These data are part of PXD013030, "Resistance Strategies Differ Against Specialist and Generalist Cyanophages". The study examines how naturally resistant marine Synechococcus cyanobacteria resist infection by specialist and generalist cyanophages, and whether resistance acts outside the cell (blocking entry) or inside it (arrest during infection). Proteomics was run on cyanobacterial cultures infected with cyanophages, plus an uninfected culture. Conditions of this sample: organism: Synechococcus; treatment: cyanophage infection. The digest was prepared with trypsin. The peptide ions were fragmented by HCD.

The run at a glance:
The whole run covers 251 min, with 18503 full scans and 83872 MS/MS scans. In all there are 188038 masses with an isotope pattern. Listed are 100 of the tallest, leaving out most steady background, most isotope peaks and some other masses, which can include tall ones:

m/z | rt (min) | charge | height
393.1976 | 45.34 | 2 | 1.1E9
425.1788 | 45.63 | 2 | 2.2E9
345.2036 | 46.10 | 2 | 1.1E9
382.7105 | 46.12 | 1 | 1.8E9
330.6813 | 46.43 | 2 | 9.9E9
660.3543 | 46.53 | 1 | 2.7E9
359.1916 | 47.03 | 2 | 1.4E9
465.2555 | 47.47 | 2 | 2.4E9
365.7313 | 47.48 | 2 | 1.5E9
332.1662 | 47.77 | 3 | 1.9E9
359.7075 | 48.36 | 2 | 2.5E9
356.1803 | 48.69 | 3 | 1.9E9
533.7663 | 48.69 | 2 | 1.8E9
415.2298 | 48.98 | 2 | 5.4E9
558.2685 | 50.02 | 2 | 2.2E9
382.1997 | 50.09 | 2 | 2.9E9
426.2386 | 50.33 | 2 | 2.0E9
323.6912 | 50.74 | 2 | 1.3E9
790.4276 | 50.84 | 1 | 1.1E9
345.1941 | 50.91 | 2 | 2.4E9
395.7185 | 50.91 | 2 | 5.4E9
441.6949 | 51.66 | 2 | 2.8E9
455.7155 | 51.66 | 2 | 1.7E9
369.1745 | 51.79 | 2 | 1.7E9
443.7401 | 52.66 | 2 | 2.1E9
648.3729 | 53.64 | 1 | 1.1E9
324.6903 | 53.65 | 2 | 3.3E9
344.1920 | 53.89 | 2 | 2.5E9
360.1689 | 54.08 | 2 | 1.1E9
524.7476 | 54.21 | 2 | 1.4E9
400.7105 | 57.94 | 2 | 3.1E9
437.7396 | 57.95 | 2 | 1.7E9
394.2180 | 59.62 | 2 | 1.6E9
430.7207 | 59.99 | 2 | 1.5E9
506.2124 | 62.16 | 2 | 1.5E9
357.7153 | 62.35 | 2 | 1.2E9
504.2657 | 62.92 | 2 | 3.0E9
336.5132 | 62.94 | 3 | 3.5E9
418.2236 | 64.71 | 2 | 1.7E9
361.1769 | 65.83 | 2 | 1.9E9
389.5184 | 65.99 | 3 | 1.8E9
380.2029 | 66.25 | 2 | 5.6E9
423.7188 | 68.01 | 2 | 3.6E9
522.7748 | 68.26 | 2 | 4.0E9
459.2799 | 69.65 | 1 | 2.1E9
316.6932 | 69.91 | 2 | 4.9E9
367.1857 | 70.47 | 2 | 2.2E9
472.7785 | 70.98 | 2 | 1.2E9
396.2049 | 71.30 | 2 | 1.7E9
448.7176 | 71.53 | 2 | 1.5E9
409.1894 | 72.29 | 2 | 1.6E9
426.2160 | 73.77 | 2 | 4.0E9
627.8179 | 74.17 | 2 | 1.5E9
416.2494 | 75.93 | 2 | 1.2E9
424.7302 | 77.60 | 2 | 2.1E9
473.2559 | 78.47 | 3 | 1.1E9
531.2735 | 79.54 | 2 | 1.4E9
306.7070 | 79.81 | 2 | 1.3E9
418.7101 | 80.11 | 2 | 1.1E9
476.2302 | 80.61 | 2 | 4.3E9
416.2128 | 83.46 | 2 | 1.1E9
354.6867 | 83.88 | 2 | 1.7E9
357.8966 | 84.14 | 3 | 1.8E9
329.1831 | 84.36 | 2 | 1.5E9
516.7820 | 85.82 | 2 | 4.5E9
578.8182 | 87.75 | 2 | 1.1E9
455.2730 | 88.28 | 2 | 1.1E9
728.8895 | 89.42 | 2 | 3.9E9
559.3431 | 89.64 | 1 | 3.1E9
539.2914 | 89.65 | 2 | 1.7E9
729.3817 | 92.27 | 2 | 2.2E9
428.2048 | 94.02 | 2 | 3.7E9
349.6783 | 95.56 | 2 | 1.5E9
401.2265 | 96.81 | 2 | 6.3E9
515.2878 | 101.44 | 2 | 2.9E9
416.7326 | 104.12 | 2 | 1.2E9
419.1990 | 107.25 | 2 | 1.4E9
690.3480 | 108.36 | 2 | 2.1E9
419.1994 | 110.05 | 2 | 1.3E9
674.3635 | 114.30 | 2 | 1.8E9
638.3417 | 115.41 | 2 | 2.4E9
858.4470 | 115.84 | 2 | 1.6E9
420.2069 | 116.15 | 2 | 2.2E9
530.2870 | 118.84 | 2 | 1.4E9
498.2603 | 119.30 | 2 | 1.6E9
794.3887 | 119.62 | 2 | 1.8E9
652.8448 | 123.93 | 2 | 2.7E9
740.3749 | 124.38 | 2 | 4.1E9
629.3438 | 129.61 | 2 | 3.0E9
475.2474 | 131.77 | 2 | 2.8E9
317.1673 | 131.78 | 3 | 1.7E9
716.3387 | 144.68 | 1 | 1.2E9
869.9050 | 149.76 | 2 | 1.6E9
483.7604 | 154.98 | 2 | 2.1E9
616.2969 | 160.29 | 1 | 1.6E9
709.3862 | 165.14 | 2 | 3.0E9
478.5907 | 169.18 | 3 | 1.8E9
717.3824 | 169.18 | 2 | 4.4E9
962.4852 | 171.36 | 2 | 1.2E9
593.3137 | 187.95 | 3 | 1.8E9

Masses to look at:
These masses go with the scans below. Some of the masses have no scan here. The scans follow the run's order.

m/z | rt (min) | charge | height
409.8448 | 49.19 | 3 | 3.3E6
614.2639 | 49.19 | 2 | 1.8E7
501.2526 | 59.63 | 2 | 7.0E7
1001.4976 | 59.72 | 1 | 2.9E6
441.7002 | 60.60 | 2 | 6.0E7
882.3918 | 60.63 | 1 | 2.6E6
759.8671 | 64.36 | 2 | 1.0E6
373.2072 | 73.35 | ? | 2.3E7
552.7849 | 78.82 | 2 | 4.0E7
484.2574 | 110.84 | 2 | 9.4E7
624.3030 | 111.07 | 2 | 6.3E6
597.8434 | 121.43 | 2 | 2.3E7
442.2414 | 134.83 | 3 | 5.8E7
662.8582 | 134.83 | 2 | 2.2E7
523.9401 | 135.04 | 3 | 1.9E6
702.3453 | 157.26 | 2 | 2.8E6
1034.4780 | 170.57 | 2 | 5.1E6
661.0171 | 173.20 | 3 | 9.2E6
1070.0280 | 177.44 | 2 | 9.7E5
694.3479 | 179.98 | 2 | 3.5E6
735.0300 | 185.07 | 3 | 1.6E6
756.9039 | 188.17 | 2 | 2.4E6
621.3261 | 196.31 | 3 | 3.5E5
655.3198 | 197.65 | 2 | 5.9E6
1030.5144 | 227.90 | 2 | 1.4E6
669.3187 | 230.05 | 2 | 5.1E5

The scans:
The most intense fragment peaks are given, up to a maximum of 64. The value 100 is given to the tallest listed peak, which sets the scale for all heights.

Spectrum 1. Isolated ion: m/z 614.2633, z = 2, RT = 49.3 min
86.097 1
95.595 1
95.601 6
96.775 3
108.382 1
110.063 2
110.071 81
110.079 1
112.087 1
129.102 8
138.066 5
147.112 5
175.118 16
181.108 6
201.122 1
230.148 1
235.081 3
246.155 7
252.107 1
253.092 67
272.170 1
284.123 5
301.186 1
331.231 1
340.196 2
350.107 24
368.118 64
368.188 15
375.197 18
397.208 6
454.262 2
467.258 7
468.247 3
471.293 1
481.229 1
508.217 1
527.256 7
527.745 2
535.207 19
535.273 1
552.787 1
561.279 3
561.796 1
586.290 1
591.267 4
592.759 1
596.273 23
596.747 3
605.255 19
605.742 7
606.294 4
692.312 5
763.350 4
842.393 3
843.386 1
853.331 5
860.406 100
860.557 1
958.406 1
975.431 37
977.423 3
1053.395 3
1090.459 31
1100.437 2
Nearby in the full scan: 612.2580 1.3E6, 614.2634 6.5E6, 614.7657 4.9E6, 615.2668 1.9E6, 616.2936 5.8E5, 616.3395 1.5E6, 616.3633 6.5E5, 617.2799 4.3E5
Sequence: HDDPATTDAER (99%)
Peak identities:
- 110.071: imm(H)
- 112.087: imm(R-NH3)
- 175.118: y(1)
- 235.081: b(2)-H2O
- 253.092: b(2)
- 284.123: internal DPA
- 350.107: b(3)-H2O
- 368.118: b(3)
- 375.197: y(3)
- 591.267: y(5)
- 605.255: precursor-H2O++
- 692.312: y(6)
- 763.350: y(7)
- 842.393: y(8)-H2O
- 843.386: y(8)-NH3
- 853.331: b(8)
- 860.406: y(8)
- 958.406: y(9)-NH3
- 975.431: y(9)
- 1090.459: y(10)

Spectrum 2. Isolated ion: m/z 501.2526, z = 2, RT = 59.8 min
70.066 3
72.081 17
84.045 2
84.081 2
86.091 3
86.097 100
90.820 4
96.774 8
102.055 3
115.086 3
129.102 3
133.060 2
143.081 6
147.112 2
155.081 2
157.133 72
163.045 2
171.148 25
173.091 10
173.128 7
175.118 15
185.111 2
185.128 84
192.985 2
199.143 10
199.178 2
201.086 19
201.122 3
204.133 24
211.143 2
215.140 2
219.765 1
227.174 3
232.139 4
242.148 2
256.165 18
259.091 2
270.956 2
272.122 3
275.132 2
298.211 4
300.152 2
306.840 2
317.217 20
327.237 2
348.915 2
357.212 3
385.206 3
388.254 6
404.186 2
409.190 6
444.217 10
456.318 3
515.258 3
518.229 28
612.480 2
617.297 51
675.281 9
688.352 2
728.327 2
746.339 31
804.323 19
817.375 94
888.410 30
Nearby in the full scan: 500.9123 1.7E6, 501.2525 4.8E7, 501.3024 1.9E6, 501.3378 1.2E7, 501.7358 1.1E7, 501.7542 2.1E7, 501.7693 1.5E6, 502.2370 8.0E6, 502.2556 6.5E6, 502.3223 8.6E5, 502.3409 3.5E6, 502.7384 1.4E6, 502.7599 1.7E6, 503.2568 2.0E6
Sequence: LAAEVNNDR (99%)
Peak identities:
- 72.081: imm(V)
- 84.045: imm(E-H2O)
- 86.097: imm(L/I)
- 102.055: imm(E)
- 115.086: internal AA-CO
- 143.081: internal AA
- 157.133: a(2)
- 173.091: internal AE-CO
- 175.118: y(1)
- 185.128: b(2)
- 201.086: internal AE
- 256.165: b(3)
- 272.122: internal AAE
- 300.152: internal AEV
- 357.212: a(4)
- 385.206: b(4)
- 404.186: y(3)
- 409.190: y(7)++
- 518.229: y(4)
- 617.297: y(5)
- 728.327: y(6)-H2O
- 746.339: y(6)
- 817.375: y(7)
- 888.410: y(8)
Likely co-fragmented peptide: VVEC[Carbamidomethyl]APDGR (2+), giving b(2) 199.143, y(2) 232.139, y(4) 444.217, y(5) 515.258, y(6) 675.281, y(7) 804.323

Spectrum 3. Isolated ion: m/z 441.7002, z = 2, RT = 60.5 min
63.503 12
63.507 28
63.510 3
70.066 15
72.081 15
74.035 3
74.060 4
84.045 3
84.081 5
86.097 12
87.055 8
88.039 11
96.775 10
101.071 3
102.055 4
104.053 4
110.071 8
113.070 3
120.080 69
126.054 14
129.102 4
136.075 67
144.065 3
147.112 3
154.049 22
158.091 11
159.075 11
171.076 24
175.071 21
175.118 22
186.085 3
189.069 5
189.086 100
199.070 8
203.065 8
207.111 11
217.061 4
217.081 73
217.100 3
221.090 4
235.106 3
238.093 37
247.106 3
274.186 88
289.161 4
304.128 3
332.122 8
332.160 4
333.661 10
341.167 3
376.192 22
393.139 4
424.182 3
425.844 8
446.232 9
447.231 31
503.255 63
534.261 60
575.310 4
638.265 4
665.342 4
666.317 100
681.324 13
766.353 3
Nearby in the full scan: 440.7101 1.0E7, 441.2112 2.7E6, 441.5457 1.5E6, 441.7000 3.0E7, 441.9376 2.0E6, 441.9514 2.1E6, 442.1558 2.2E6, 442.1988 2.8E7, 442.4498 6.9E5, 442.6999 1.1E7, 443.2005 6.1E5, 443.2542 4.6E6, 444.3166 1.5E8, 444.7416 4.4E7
Sequence: SEYGGDVR (98%)
Peak identities:
- 72.081: imm(V)
- 84.045: imm(E-H2O)
- 88.039: imm(D)
- 102.055: imm(E)
- 136.075: imm(Y)
- 158.091: y(1)-NH3
- 175.118: y(1)
- 189.086: a(2)
- 199.070: b(2)-H2O
- 217.081: b(2)
- 221.090: internal YG
- 274.186: y(2)
- 333.661: y(6)++
- 393.139: internal YGGD
- 446.232: y(4)
- 503.255: y(5)
- 666.317: y(6)

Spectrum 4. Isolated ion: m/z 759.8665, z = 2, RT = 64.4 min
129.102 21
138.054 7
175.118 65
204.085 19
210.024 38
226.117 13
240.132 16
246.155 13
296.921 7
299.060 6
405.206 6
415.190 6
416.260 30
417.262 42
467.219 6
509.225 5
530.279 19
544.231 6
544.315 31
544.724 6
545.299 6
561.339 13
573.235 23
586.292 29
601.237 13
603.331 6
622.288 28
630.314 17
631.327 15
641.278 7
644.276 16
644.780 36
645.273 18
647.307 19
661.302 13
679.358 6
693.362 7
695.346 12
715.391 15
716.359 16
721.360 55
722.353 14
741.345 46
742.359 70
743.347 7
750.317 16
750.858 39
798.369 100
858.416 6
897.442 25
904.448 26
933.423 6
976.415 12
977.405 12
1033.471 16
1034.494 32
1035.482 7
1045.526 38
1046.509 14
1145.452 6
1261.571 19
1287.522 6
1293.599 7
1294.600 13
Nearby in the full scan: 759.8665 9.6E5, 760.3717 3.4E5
Sequence: PQSTAHVPDGEQPR (80%)
Peak identities:
- 175.118: y(1)
- 226.117: b(2)
- 467.219: b(9)++
- 586.292: y(5)
- 622.288: b(6)
- 647.307: y(12)++
- 693.362: a(7)
- 721.360: b(7)
- 750.858: precursor-H2O++
- 798.369: y(7)
- 897.442: y(8)
- 933.423: b(9)
- 1034.494: y(9)
- 1293.599: y(12)

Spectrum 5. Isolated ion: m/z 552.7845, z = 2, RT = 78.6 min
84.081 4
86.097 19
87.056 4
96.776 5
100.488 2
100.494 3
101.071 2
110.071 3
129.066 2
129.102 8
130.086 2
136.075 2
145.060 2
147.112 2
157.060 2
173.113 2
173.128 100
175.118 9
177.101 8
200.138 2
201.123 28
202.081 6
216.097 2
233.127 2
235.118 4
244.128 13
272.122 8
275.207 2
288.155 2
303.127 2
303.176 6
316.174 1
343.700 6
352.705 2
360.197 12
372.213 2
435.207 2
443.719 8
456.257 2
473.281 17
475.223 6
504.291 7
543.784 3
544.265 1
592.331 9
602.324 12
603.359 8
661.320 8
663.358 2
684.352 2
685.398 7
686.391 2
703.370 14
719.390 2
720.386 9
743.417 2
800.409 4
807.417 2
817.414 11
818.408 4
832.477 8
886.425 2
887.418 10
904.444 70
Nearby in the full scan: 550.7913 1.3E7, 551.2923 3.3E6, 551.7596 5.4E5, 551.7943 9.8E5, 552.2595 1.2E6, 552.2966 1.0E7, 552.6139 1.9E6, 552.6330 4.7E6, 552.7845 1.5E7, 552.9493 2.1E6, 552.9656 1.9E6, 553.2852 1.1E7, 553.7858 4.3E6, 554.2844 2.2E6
Sequence: SISNTELGQR (99%)
Peak identities:
- 86.097: imm(L/I)
- 87.056: imm(N)
- 101.071: imm(Q)
- 173.128: a(2)
- 175.118: y(1)
- 201.123: b(2)
- 202.081: internal SN
- 216.097: internal NT
- 288.155: b(3)
- 303.127: internal SNT
- 303.176: y(2)
- 360.197: y(3)
- 443.719: y(8)-H2O++
- 456.257: y(4)-NH3
- 473.281: y(4)
- 543.784: precursor-H2O++
- 544.265: precursor-NH3++
- 602.324: y(5)
- 703.370: y(6)
- 817.414: y(7)
- 887.418: y(8)-NH3
- 904.444: y(8)
Likely co-fragmented peptide: HPVVAVTGSSGAGTSTVK (3+), giving y(1) 147.112, b(2) 235.118, b(5) 504.291, y(6) 592.331, b(6) 603.359, y(8) 720.386, y(9) 807.417

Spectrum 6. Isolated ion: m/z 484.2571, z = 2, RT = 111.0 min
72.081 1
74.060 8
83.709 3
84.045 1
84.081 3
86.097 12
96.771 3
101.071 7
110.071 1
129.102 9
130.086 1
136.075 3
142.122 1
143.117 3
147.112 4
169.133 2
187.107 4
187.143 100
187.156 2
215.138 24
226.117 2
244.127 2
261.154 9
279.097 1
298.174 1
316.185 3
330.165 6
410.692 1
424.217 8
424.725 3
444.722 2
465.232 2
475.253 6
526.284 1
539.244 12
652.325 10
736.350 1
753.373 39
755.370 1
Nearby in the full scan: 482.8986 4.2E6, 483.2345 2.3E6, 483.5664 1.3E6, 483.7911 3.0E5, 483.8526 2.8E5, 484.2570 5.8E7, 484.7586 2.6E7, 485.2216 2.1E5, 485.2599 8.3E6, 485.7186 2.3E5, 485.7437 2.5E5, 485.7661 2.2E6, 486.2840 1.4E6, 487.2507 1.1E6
Sequence: TLTLDYNK (99%)
Peak identities:
- 74.060: a(1)
- 84.081: imm(K-NH3)
- 86.097: imm(L/I)
- 129.102: y(1)-H2O
- 130.086: y(1)-NH3
- 136.075: imm(Y)
- 147.112: y(1)
- 187.143: a(2)
- 215.138: b(2)
- 244.127: y(2)-NH3
- 261.154: y(2)
- 279.097: internal DY
- 298.174: b(3)-H2O
- 316.185: b(3)
- 330.165: internal TLD
- 424.217: y(3)
- 424.725: y(7)-H2O++
- 475.253: precursor-H2O++
- 526.284: b(5)-H2O
- 539.244: y(4)
- 652.325: y(5)
- 736.350: y(6)-NH3
- 753.373: y(6)

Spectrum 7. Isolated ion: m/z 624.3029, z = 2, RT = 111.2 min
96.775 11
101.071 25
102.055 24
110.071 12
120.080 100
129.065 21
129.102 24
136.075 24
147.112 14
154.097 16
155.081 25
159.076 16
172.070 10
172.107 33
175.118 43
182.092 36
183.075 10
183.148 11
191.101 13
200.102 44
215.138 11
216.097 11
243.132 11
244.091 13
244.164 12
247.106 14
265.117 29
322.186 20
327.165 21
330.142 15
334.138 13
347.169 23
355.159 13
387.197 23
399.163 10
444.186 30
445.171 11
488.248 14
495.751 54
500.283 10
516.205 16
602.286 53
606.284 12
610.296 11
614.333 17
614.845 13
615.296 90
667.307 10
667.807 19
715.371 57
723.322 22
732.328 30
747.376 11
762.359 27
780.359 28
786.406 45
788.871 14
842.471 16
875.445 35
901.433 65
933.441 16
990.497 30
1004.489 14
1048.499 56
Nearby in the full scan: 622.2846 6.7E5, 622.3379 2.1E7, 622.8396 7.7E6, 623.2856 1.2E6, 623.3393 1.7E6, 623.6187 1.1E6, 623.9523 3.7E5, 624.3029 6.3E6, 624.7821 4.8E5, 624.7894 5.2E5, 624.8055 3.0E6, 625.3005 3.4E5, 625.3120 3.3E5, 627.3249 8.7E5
Sequence: GAEPLSQQDFR (99%)
Peak identities:
- 101.071: a(2)
- 102.055: imm(E)
- 120.080: imm(F)
- 129.065: b(2)
- 175.118: y(1)
- 322.186: y(2)
- 327.165: a(4)
- 347.169: y(5)++
- 355.159: b(4)
- 495.751: y(8)++
- 615.296: precursor-H2O++
- 780.359: y(6)
- 990.497: y(8)

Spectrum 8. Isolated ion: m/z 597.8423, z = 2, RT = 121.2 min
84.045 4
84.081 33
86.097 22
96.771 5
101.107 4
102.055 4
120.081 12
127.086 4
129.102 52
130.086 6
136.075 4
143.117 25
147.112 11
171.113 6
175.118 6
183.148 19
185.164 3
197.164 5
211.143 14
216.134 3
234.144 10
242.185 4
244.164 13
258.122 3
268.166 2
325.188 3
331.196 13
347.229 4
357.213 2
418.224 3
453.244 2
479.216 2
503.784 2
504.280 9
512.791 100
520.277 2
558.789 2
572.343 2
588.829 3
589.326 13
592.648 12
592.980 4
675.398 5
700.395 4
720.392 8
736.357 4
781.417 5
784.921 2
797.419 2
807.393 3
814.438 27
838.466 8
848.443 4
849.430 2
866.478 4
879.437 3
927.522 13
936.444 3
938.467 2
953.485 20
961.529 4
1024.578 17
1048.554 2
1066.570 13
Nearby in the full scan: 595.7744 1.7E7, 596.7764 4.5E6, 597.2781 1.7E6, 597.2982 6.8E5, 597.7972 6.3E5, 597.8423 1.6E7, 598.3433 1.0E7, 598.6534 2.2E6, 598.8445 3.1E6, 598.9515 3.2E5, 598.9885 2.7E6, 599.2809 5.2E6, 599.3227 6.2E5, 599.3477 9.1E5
Sequence: KIENYSLSIK (25%) or KIENYSLISK (15%)
Peak identities for the first candidate:
- 84.045: imm(E-H2O)
- 84.081: imm(K-NH3)
- 86.097: imm(L/I)
- 101.107: a(1)
- 102.055: imm(E)
- 129.102: y(1)-H2O
- 130.086: y(1)-NH3
- 136.075: imm(Y)
- 147.112: y(1)
- 242.185: b(2)
- 347.229: y(3)
- 588.829: precursor-H2O++
- 589.326: precursor-NH3++
- 848.443: b(7)
- 953.485: y(8)
- 1048.554: b(9)
- 1066.570: y(9)

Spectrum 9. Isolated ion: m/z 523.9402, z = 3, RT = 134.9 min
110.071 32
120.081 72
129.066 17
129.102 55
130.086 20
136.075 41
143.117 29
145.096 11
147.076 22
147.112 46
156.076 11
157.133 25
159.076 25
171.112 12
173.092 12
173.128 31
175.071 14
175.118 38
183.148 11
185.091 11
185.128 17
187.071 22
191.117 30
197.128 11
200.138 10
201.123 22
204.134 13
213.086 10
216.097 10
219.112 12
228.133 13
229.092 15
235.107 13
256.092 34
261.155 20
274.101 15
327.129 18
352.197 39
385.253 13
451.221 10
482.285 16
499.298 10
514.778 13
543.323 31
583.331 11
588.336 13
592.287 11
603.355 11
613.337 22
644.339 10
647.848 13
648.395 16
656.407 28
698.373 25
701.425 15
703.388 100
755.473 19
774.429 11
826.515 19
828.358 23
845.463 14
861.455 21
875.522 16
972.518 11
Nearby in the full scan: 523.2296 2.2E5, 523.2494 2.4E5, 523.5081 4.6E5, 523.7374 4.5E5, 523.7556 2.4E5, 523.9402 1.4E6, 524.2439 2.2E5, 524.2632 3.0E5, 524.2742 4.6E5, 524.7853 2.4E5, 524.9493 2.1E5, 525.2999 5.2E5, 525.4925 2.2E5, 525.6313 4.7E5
Sequence: SSTEAMHAVLGTPLR (99%)
Peak identities:
- 110.071: imm(H)
- 147.076: a(2)
- 175.071: b(2)
- 175.118: y(1)
- 385.253: y(3)
- 482.285: y(9)++
- 543.323: y(5)
- 583.331: y(11)++
- 647.848: y(12)++
- 656.407: y(6)
- 698.373: y(13)++
- 755.473: y(7)
- 826.515: y(8)

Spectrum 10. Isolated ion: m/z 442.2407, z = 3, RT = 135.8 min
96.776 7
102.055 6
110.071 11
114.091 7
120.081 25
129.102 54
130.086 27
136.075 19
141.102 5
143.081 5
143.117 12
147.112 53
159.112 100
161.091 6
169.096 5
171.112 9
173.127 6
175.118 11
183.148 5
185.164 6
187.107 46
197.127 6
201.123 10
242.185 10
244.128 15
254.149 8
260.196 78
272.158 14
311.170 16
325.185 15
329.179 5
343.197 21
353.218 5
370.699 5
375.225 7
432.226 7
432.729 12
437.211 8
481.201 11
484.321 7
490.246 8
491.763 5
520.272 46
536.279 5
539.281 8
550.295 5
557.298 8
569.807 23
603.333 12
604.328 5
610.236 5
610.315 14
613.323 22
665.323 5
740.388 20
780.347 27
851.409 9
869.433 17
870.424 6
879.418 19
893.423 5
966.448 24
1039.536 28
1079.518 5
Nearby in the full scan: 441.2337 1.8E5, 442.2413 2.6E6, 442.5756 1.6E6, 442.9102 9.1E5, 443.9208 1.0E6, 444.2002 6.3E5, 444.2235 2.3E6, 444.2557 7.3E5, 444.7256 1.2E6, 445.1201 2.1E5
Sequence: VSVGLEHIDDIK (99%)
Peak identities:
- 102.055: imm(E)
- 110.071: imm(H)
- 129.102: y(1)-H2O
- 130.086: y(1)-NH3
- 143.117: internal GL-CO
- 147.112: y(1)
- 159.112: a(2)
- 169.096: b(2)-H2O
- 171.112: internal GL
- 187.107: b(2)
- 242.185: y(2)-H2O
- 244.128: internal SVG
- 260.196: y(2)
- 325.185: b(4)-H2O
- 343.197: b(4)
- 370.699: y(6)++
- 375.225: y(3)
- 437.211: internal GLEH
- 481.201: internal HIDD
- 490.246: y(4)
- 491.763: y(8)++
- 520.272: y(9)++
- 569.807: y(10)++
- 603.333: y(5)
- 613.323: y(11)++
- 740.388: y(6)
- 869.433: y(7)
- 1039.536: y(9)

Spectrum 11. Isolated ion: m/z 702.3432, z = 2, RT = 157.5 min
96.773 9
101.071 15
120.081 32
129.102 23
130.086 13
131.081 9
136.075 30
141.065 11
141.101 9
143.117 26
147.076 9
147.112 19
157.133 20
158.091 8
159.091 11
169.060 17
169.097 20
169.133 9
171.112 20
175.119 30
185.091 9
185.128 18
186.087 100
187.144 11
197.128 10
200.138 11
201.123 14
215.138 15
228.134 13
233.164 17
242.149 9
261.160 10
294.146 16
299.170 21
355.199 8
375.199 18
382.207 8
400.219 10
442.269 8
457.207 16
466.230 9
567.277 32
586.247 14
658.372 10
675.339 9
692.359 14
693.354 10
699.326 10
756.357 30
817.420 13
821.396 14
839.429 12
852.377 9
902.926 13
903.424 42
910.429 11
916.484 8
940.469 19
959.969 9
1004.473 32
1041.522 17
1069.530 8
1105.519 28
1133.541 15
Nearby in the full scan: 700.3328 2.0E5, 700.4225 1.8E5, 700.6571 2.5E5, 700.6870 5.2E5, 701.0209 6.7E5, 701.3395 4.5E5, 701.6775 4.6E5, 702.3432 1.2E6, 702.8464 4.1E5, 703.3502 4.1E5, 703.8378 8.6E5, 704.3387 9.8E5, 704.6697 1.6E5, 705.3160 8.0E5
Sequence: ANLTTFGIEYM[Oxidation]K (99%)
Peak identities:
- 120.081: imm(F)
- 129.102: y(1)-H2O
- 130.086: y(1)-NH3
- 136.075: imm(Y)
- 143.117: internal GI-CO
- 147.112: y(1)
- 158.091: a(2)
- 169.060: b(2)-NH3
- 171.112: internal GI
- 186.087: b(2)
- 187.144: internal LT-CO
- 197.128: internal LT-H2O
- 200.138: internal NL-CO
- 215.138: internal LT
- 228.134: internal NL
- 294.146: y(2)
- 299.170: b(3)
- 382.207: b(4)-H2O
- 400.219: b(4)
- 457.207: y(3)
- 586.247: y(4)
- 692.359: y(6)-CH4SO
- 756.357: y(6)
- 839.429: y(7)-CH4SO
- 903.424: y(7)
- 940.469: y(8)-CH4SO
- 1004.473: y(8)
- 1041.522: y(9)-CH4SO
- 1105.519: y(9)

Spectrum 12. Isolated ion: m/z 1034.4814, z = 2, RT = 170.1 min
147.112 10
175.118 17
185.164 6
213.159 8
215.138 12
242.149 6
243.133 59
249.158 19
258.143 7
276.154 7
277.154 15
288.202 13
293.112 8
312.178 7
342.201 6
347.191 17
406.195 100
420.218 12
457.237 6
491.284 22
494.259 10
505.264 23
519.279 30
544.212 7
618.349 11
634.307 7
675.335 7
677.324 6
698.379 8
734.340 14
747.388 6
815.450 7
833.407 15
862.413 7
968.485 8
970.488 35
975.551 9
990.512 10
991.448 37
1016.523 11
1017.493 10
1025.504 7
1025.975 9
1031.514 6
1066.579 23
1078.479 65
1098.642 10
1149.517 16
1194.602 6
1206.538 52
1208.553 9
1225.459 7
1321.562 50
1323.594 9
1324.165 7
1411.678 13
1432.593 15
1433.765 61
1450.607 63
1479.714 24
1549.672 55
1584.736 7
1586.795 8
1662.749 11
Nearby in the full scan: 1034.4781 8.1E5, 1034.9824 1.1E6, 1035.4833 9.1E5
Sequence: NWQDLGC[Carbamidomethyl]QPGTITWVHR (90%)
Peak identities:
- 175.118: y(1)
- 312.178: y(2)
- 544.212: b(4)
- 698.379: y(5)
- 968.485: y(16)-H2O++
- 1025.504: precursor-H2O++
- 1025.975: precursor-NH3++
- 1066.579: y(9)
- 1411.678: y(12)

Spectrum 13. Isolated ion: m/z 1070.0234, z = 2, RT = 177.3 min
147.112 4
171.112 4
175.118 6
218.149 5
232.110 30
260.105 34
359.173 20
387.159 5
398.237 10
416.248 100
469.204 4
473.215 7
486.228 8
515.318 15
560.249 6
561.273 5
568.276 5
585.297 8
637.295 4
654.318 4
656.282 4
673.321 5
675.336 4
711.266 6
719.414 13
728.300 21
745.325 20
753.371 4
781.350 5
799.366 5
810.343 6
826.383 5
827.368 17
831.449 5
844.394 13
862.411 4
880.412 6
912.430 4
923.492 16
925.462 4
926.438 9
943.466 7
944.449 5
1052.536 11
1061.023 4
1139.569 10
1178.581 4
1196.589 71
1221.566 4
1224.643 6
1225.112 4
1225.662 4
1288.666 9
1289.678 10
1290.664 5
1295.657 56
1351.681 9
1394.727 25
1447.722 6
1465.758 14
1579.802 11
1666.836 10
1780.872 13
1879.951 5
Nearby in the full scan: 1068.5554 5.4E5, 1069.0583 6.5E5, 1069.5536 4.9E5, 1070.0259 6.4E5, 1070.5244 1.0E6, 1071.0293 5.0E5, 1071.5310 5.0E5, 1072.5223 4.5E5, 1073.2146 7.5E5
Sequence: C[Carbamidomethyl]VVNSNAVVGSEGFGFVPTAK (99%)
Peak identities:
- 147.112: y(1)
- 171.112: internal AV
- 218.149: y(2)
- 232.110: a(2)
- 260.105: b(2)
- 359.173: b(3)
- 387.159: internal NSNA
- 398.237: y(4)-H2O
- 416.248: y(4)
- 473.215: b(4)
- 515.318: y(5)
- 560.249: b(5)
- 656.282: b(6)-H2O
- 728.300: b(7)-NH3
- 745.325: b(7)
- 826.383: b(8)-H2O
- 827.368: b(8)-NH3
- 844.394: b(8)
- 923.492: y(9)
- 926.438: b(9)-NH3
- 943.466: b(9)
- 1052.536: y(10)
- 1061.023: precursor-H2O++
- 1139.569: y(11)
- 1178.581: y(12)-H2O
- 1196.589: y(12)
- 1295.657: y(13)
- 1394.727: y(14)
- 1465.758: y(15)
- 1579.802: y(16)
- 1666.836: y(17)
- 1780.872: y(18)
- 1879.951: y(19)

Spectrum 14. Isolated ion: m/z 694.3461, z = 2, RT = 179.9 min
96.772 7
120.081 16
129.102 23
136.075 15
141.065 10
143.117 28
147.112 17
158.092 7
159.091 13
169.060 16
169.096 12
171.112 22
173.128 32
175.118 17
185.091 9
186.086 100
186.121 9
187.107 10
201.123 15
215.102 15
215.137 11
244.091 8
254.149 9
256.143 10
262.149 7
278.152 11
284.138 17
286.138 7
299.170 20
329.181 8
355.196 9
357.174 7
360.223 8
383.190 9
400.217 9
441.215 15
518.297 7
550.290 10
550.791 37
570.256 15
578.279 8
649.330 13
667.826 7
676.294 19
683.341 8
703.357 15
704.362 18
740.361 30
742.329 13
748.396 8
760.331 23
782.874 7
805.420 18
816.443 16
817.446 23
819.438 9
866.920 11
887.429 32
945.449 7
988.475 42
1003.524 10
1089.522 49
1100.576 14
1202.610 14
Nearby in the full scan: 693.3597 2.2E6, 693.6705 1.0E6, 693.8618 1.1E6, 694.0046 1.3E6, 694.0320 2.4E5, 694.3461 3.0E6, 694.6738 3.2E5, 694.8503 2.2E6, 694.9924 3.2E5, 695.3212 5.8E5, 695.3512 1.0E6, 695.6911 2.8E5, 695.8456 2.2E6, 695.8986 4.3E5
Against scan 11, the neutral mass is about 15.99 Da lighter. Shared peaks include scan 11's b(2), b(3), b(4) and y(1). Moved by the same mass: that scan's y(2) to 278.152, y(3) to 441.215, y(4) to 570.256, y(6) to 740.361, y(7) to 887.429.
Sequence: ANLTTFGIEYMK (99%)
Peak identities:
- 120.081: imm(F)
- 129.102: y(1)-H2O
- 136.075: imm(Y)
- 147.112: y(1)
- 158.092: a(2)
- 169.060: b(2)-NH3
- 186.086: b(2)
- 215.137: internal LT
- 278.152: y(2)
- 299.170: b(3)
- 329.181: internal NLT
- 383.190: b(4)-NH3
- 400.217: b(4)
- 441.215: y(3)
- 570.256: y(4)
- 683.341: y(5)
- 740.361: y(6)
- 887.429: y(7)
- 988.475: y(8)
- 1089.522: y(9)
- 1202.610: y(10)
Likely co-fragmented peptide: GLDPWIEVDGGVK (2+), giving b(2) 171.112, b(3) 286.138, y(4) 360.223, y(7) 703.357, y(8) 816.443

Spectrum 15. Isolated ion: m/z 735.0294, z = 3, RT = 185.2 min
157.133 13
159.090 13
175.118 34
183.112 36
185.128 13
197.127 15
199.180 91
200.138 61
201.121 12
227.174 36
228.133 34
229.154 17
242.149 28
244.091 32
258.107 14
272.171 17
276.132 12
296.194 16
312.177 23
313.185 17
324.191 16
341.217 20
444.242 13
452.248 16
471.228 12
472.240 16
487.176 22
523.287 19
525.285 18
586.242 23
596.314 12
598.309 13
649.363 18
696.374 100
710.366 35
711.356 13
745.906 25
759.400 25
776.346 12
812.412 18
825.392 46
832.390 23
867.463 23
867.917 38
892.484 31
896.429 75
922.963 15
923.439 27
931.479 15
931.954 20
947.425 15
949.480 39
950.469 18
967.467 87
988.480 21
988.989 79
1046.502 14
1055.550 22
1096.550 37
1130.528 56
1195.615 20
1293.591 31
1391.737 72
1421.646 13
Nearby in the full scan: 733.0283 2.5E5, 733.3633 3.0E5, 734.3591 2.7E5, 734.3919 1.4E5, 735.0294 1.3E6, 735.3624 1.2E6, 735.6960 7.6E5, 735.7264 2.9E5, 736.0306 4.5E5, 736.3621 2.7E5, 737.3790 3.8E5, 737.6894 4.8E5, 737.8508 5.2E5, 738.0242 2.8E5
Sequence: QVLQALEQYYAADNANVHR (99%)
Peak identities:
- 157.133: internal AL-CO
- 175.118: y(1)
- 185.128: internal AL
- 200.138: a(2)
- 228.133: b(2)
- 242.149: internal LQ
- 258.107: internal EQ
- 312.177: y(2)
- 313.185: internal LQA
- 324.191: b(3)-NH3
- 341.217: b(3)
- 452.248: b(4)-NH3
- 523.287: b(5)-NH3
- 525.285: y(4)
- 710.366: y(6)
- 825.392: y(7)
- 832.390: y(14)++
- 867.917: y(15)++
- 892.484: b(8)-H2O
- 896.429: y(8)
- 967.467: y(9)
- 988.480: y(17)++
- 1055.550: b(9)-H2O
- 1130.528: y(10)
- 1293.591: y(11)
- 1421.646: y(12)
Likely co-fragmented peptide: LIDQDQVPVVFGGWTSASRK (3+), giving b(2) 227.174, y(6) 649.363, b(7) 812.412, y(9) 949.480, y(10) 1096.550, y(11) 1195.615, y(13) 1391.737

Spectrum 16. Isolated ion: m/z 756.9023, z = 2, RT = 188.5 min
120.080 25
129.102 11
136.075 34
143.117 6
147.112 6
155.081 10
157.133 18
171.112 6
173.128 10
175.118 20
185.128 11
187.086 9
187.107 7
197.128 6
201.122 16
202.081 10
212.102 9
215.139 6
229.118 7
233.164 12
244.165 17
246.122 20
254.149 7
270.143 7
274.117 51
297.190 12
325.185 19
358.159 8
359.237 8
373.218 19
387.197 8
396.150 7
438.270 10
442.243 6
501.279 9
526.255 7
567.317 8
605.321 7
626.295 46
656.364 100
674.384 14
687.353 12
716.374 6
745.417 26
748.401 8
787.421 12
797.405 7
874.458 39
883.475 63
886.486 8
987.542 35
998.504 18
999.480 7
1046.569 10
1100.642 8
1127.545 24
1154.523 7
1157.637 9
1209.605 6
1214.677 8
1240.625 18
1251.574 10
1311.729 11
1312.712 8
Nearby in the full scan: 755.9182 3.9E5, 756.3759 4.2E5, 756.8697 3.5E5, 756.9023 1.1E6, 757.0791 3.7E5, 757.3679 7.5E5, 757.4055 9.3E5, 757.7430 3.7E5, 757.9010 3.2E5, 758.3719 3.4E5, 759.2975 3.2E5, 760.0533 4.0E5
Sequence: SNPGGLLEASIDIAR (99%)
Peak identities:
- 175.118: y(1)
- 202.081: b(2)
- 212.102: internal PGG
- 325.185: internal PGGL
- 359.237: y(3)
- 373.218: y(7)++
- 396.150: b(5)-NH3
- 438.270: internal PGGLL
- 526.255: b(6)
- 656.364: y(13)++
- 674.384: y(6)
- 745.417: y(7)
- 748.401: precursor-NH3++
- 874.458: y(8)
- 987.542: y(9)
- 1100.642: y(10)
- 1157.637: y(11)
- 1214.677: y(12)
- 1311.729: y(13)

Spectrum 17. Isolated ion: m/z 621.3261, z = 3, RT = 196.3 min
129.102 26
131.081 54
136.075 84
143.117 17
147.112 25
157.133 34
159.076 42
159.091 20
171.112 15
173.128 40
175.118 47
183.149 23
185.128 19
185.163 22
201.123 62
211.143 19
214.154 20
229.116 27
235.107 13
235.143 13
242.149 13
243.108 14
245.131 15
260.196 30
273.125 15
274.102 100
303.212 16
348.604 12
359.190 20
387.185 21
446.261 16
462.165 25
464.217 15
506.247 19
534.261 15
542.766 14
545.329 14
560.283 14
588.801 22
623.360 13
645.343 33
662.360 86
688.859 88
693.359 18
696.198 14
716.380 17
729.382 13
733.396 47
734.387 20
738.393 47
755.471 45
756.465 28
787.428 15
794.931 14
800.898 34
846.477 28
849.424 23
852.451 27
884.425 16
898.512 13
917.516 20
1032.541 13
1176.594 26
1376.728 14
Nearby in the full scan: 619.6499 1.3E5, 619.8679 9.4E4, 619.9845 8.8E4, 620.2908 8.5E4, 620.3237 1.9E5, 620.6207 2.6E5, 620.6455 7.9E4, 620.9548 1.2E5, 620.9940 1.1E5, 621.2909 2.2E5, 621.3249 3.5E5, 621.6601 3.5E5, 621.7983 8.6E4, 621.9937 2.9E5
Sequence: SADLVSLGSDALAPFDRK (99%)
Peak identities:
- 129.102: y(1)-H2O
- 131.081: a(2)
- 143.117: internal LG-CO
- 147.112: y(1)
- 157.133: internal AL-CO
- 159.076: b(2)
- 171.112: internal LG
- 173.128: internal SL-CO
- 185.128: internal AL
- 201.123: internal SL
- 229.116: internal DL
- 274.102: b(3)
- 303.212: y(2)
- 359.190: a(4)
- 387.185: b(4)
- 588.801: y(11)++
- 645.343: y(12)++
- 662.360: y(5)
- 688.859: y(13)++
- 729.382: y(14)-H2O++
- 733.396: y(6)
- 738.393: y(14)++
- 794.931: y(15)++
- 846.477: y(7)
- 849.424: b(17)-H2O++
- 852.451: y(16)++
- 917.516: y(8)
- 1032.541: y(9)
- 1176.594: y(11)

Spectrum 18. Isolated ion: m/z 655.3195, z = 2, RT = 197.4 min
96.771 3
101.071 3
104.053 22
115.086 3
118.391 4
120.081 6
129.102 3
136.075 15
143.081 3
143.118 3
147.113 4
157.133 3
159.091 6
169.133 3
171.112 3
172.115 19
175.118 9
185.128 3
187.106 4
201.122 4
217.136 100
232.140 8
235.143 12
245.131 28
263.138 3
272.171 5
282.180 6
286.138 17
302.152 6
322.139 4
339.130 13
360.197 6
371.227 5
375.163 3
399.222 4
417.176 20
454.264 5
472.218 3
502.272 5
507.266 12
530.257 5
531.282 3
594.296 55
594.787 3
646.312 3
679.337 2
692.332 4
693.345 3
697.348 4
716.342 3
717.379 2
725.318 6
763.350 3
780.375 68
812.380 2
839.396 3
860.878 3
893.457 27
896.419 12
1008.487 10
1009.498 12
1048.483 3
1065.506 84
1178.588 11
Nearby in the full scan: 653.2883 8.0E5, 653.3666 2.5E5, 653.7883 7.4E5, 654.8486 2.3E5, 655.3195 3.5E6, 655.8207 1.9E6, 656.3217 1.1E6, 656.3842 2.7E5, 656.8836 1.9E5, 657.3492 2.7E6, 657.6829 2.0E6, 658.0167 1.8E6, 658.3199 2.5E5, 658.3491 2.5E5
Sequence: MLGDLWSFQGR (99%)
Peak identities:
- 101.071: imm(Q)
- 104.053: imm(M)
- 120.081: imm(F)
- 143.118: internal LG-CO
- 159.091: imm(W)
- 171.112: internal LG
- 175.118: y(1)
- 217.136: a(2)
- 232.140: y(2)
- 245.131: b(2)
- 286.138: internal LGD
- 302.152: b(3)
- 360.197: y(3)
- 399.222: internal LGDL
- 417.176: b(4)
- 472.218: internal GDLW
- 507.266: y(4)
- 530.257: b(5)
- 594.296: y(5)
- 646.312: precursor-H2O++
- 716.342: b(6)
- 763.350: y(6)-NH3
- 780.375: y(6)
- 893.457: y(7)
- 1008.487: y(8)
- 1009.498: y(8) isotope
- 1048.483: y(9)-NH3
- 1065.506: y(9)
- 1178.588: y(10)

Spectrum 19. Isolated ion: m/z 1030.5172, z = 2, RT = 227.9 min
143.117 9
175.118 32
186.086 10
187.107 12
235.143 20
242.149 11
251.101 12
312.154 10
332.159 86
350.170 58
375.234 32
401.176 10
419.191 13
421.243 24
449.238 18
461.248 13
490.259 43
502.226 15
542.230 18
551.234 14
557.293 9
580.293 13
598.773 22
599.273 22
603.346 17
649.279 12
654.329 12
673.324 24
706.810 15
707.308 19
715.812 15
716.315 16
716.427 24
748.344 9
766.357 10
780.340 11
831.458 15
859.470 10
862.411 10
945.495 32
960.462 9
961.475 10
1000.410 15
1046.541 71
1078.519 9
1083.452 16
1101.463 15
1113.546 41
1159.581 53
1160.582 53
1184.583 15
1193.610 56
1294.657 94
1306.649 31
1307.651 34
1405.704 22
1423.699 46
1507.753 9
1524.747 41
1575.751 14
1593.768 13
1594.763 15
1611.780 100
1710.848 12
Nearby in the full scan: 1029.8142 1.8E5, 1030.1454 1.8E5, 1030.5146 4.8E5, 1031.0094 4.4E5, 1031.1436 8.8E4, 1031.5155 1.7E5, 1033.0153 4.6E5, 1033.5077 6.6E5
Sequence: VSYVSTETFTNDLIDSIR (90%)
Peak identities:
- 175.118: y(1)
- 187.107: b(2)
- 251.101: internal SY
- 332.159: b(3)-H2O
- 350.170: b(3)
- 375.234: y(3)
- 421.243: a(4)
- 449.238: b(4)
- 490.259: y(4)
- 603.346: y(5)
- 716.427: y(6)
- 748.344: b(7)-H2O
- 766.357: b(7)
- 831.458: y(7)
- 945.495: y(8)
- 1046.541: y(9)
- 1193.610: y(10)
- 1294.657: y(11)
- 1423.699: y(12)
- 1524.747: y(13)
- 1593.768: y(14)-H2O
- 1594.763: y(14)-NH3
- 1611.780: y(14)
- 1710.848: y(15)

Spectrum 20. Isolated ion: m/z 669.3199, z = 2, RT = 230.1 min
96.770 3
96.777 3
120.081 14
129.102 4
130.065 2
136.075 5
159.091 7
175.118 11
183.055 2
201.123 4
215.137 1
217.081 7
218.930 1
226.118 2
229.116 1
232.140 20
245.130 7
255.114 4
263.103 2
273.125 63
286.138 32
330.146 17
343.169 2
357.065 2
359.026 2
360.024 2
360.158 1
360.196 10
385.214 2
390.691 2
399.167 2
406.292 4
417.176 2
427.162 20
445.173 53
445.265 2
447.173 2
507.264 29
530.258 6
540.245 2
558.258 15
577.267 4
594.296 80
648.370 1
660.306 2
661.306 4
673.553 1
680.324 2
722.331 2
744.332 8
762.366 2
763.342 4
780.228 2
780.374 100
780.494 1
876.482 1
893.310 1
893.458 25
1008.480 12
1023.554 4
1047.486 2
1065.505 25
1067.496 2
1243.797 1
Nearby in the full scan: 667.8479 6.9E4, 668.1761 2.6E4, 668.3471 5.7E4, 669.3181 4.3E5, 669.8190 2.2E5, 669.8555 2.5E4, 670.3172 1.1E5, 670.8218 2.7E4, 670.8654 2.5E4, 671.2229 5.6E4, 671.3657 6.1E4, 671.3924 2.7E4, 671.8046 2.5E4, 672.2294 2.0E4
Relative to scan 18, this peptide measures about 28.00 Da heavier. The peaks in common include scan 18's y(2), y(3), y(4), y(5), y(6), y(7), y(8) and y(9). Shifted by that mass: scan 18's b(2) to 273.125, b(3) to 330.146, b(4) to 445.173, b(5) to 558.258, b(6) to 744.332.
Sequence: [Formyl]-MLGDLWSFQGR (75%)
Peak identities:
- 120.081: imm(F)
- 159.091: imm(W)
- 175.118: y(1)
- 201.123: internal DL-CO
- 229.116: internal DL
- 232.140: y(2)
- 245.130: a(2)
- 255.114: b(2)-H2O
- 273.125: b(2)
- 286.138: internal LGD
- 330.146: b(3)
- 343.169: y(3)-NH3
- 360.196: y(3)
- 390.691: y(6)++
- 417.176: a(4)
- 427.162: b(4)-H2O
- 445.173: b(4)
- 507.264: y(4)
- 530.258: a(5)
- 540.245: b(5)-H2O
- 558.258: b(5)
- 577.267: y(5)-NH3
- 594.296: y(5)
- 660.306: precursor-H2O++
- 744.332: b(6)
- 762.366: y(6)-H2O
- 763.342: y(6)-NH3
- 780.374: y(6)
- 893.458: y(7)
- 1008.480: y(8)
- 1047.486: y(9)-H2O
- 1065.505: y(9)

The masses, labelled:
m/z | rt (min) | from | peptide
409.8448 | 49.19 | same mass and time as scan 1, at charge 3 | HDDPATTDAER
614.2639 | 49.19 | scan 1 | HDDPATTDAER
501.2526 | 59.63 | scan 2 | LAAEVNNDR
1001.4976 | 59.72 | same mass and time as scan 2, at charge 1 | LAAEVNNDR
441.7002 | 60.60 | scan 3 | SEYGGDVR
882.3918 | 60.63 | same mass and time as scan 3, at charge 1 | SEYGGDVR
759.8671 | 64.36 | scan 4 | PQSTAHVPDGEQPR (uncertain)
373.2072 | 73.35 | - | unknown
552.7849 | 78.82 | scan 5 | SISNTELGQR
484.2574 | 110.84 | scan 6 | TLTLDYNK
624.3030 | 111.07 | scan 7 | GAEPLSQQDFR
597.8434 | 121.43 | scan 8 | KIENYSLSIK (only a guess)
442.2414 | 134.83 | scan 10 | VSVGLEHIDDIK
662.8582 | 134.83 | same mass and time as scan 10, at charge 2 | VSVGLEHIDDIK
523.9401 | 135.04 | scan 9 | SSTEAMHAVLGTPLR
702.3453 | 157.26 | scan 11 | ANLTTFGIEYM[Oxidation]K
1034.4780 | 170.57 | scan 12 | NWQDLGC[Carbamidomethyl]QPGTITWVHR
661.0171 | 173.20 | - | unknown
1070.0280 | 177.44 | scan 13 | C[Carbamidomethyl]VVNSNAVVGSEGFGFVPTAK
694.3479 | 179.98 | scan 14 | ANLTTFGIEYMK
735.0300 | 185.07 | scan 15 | QVLQALEQYYAADNANVHR
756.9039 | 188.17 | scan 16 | SNPGGLLEASIDIAR
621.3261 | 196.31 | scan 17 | SADLVSLGSDALAPFDRK
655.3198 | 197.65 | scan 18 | MLGDLWSFQGR
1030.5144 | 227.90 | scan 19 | VSYVSTETFTNDLIDSIR
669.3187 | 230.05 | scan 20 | [Formyl]-MLGDLWSFQGR (uncertain)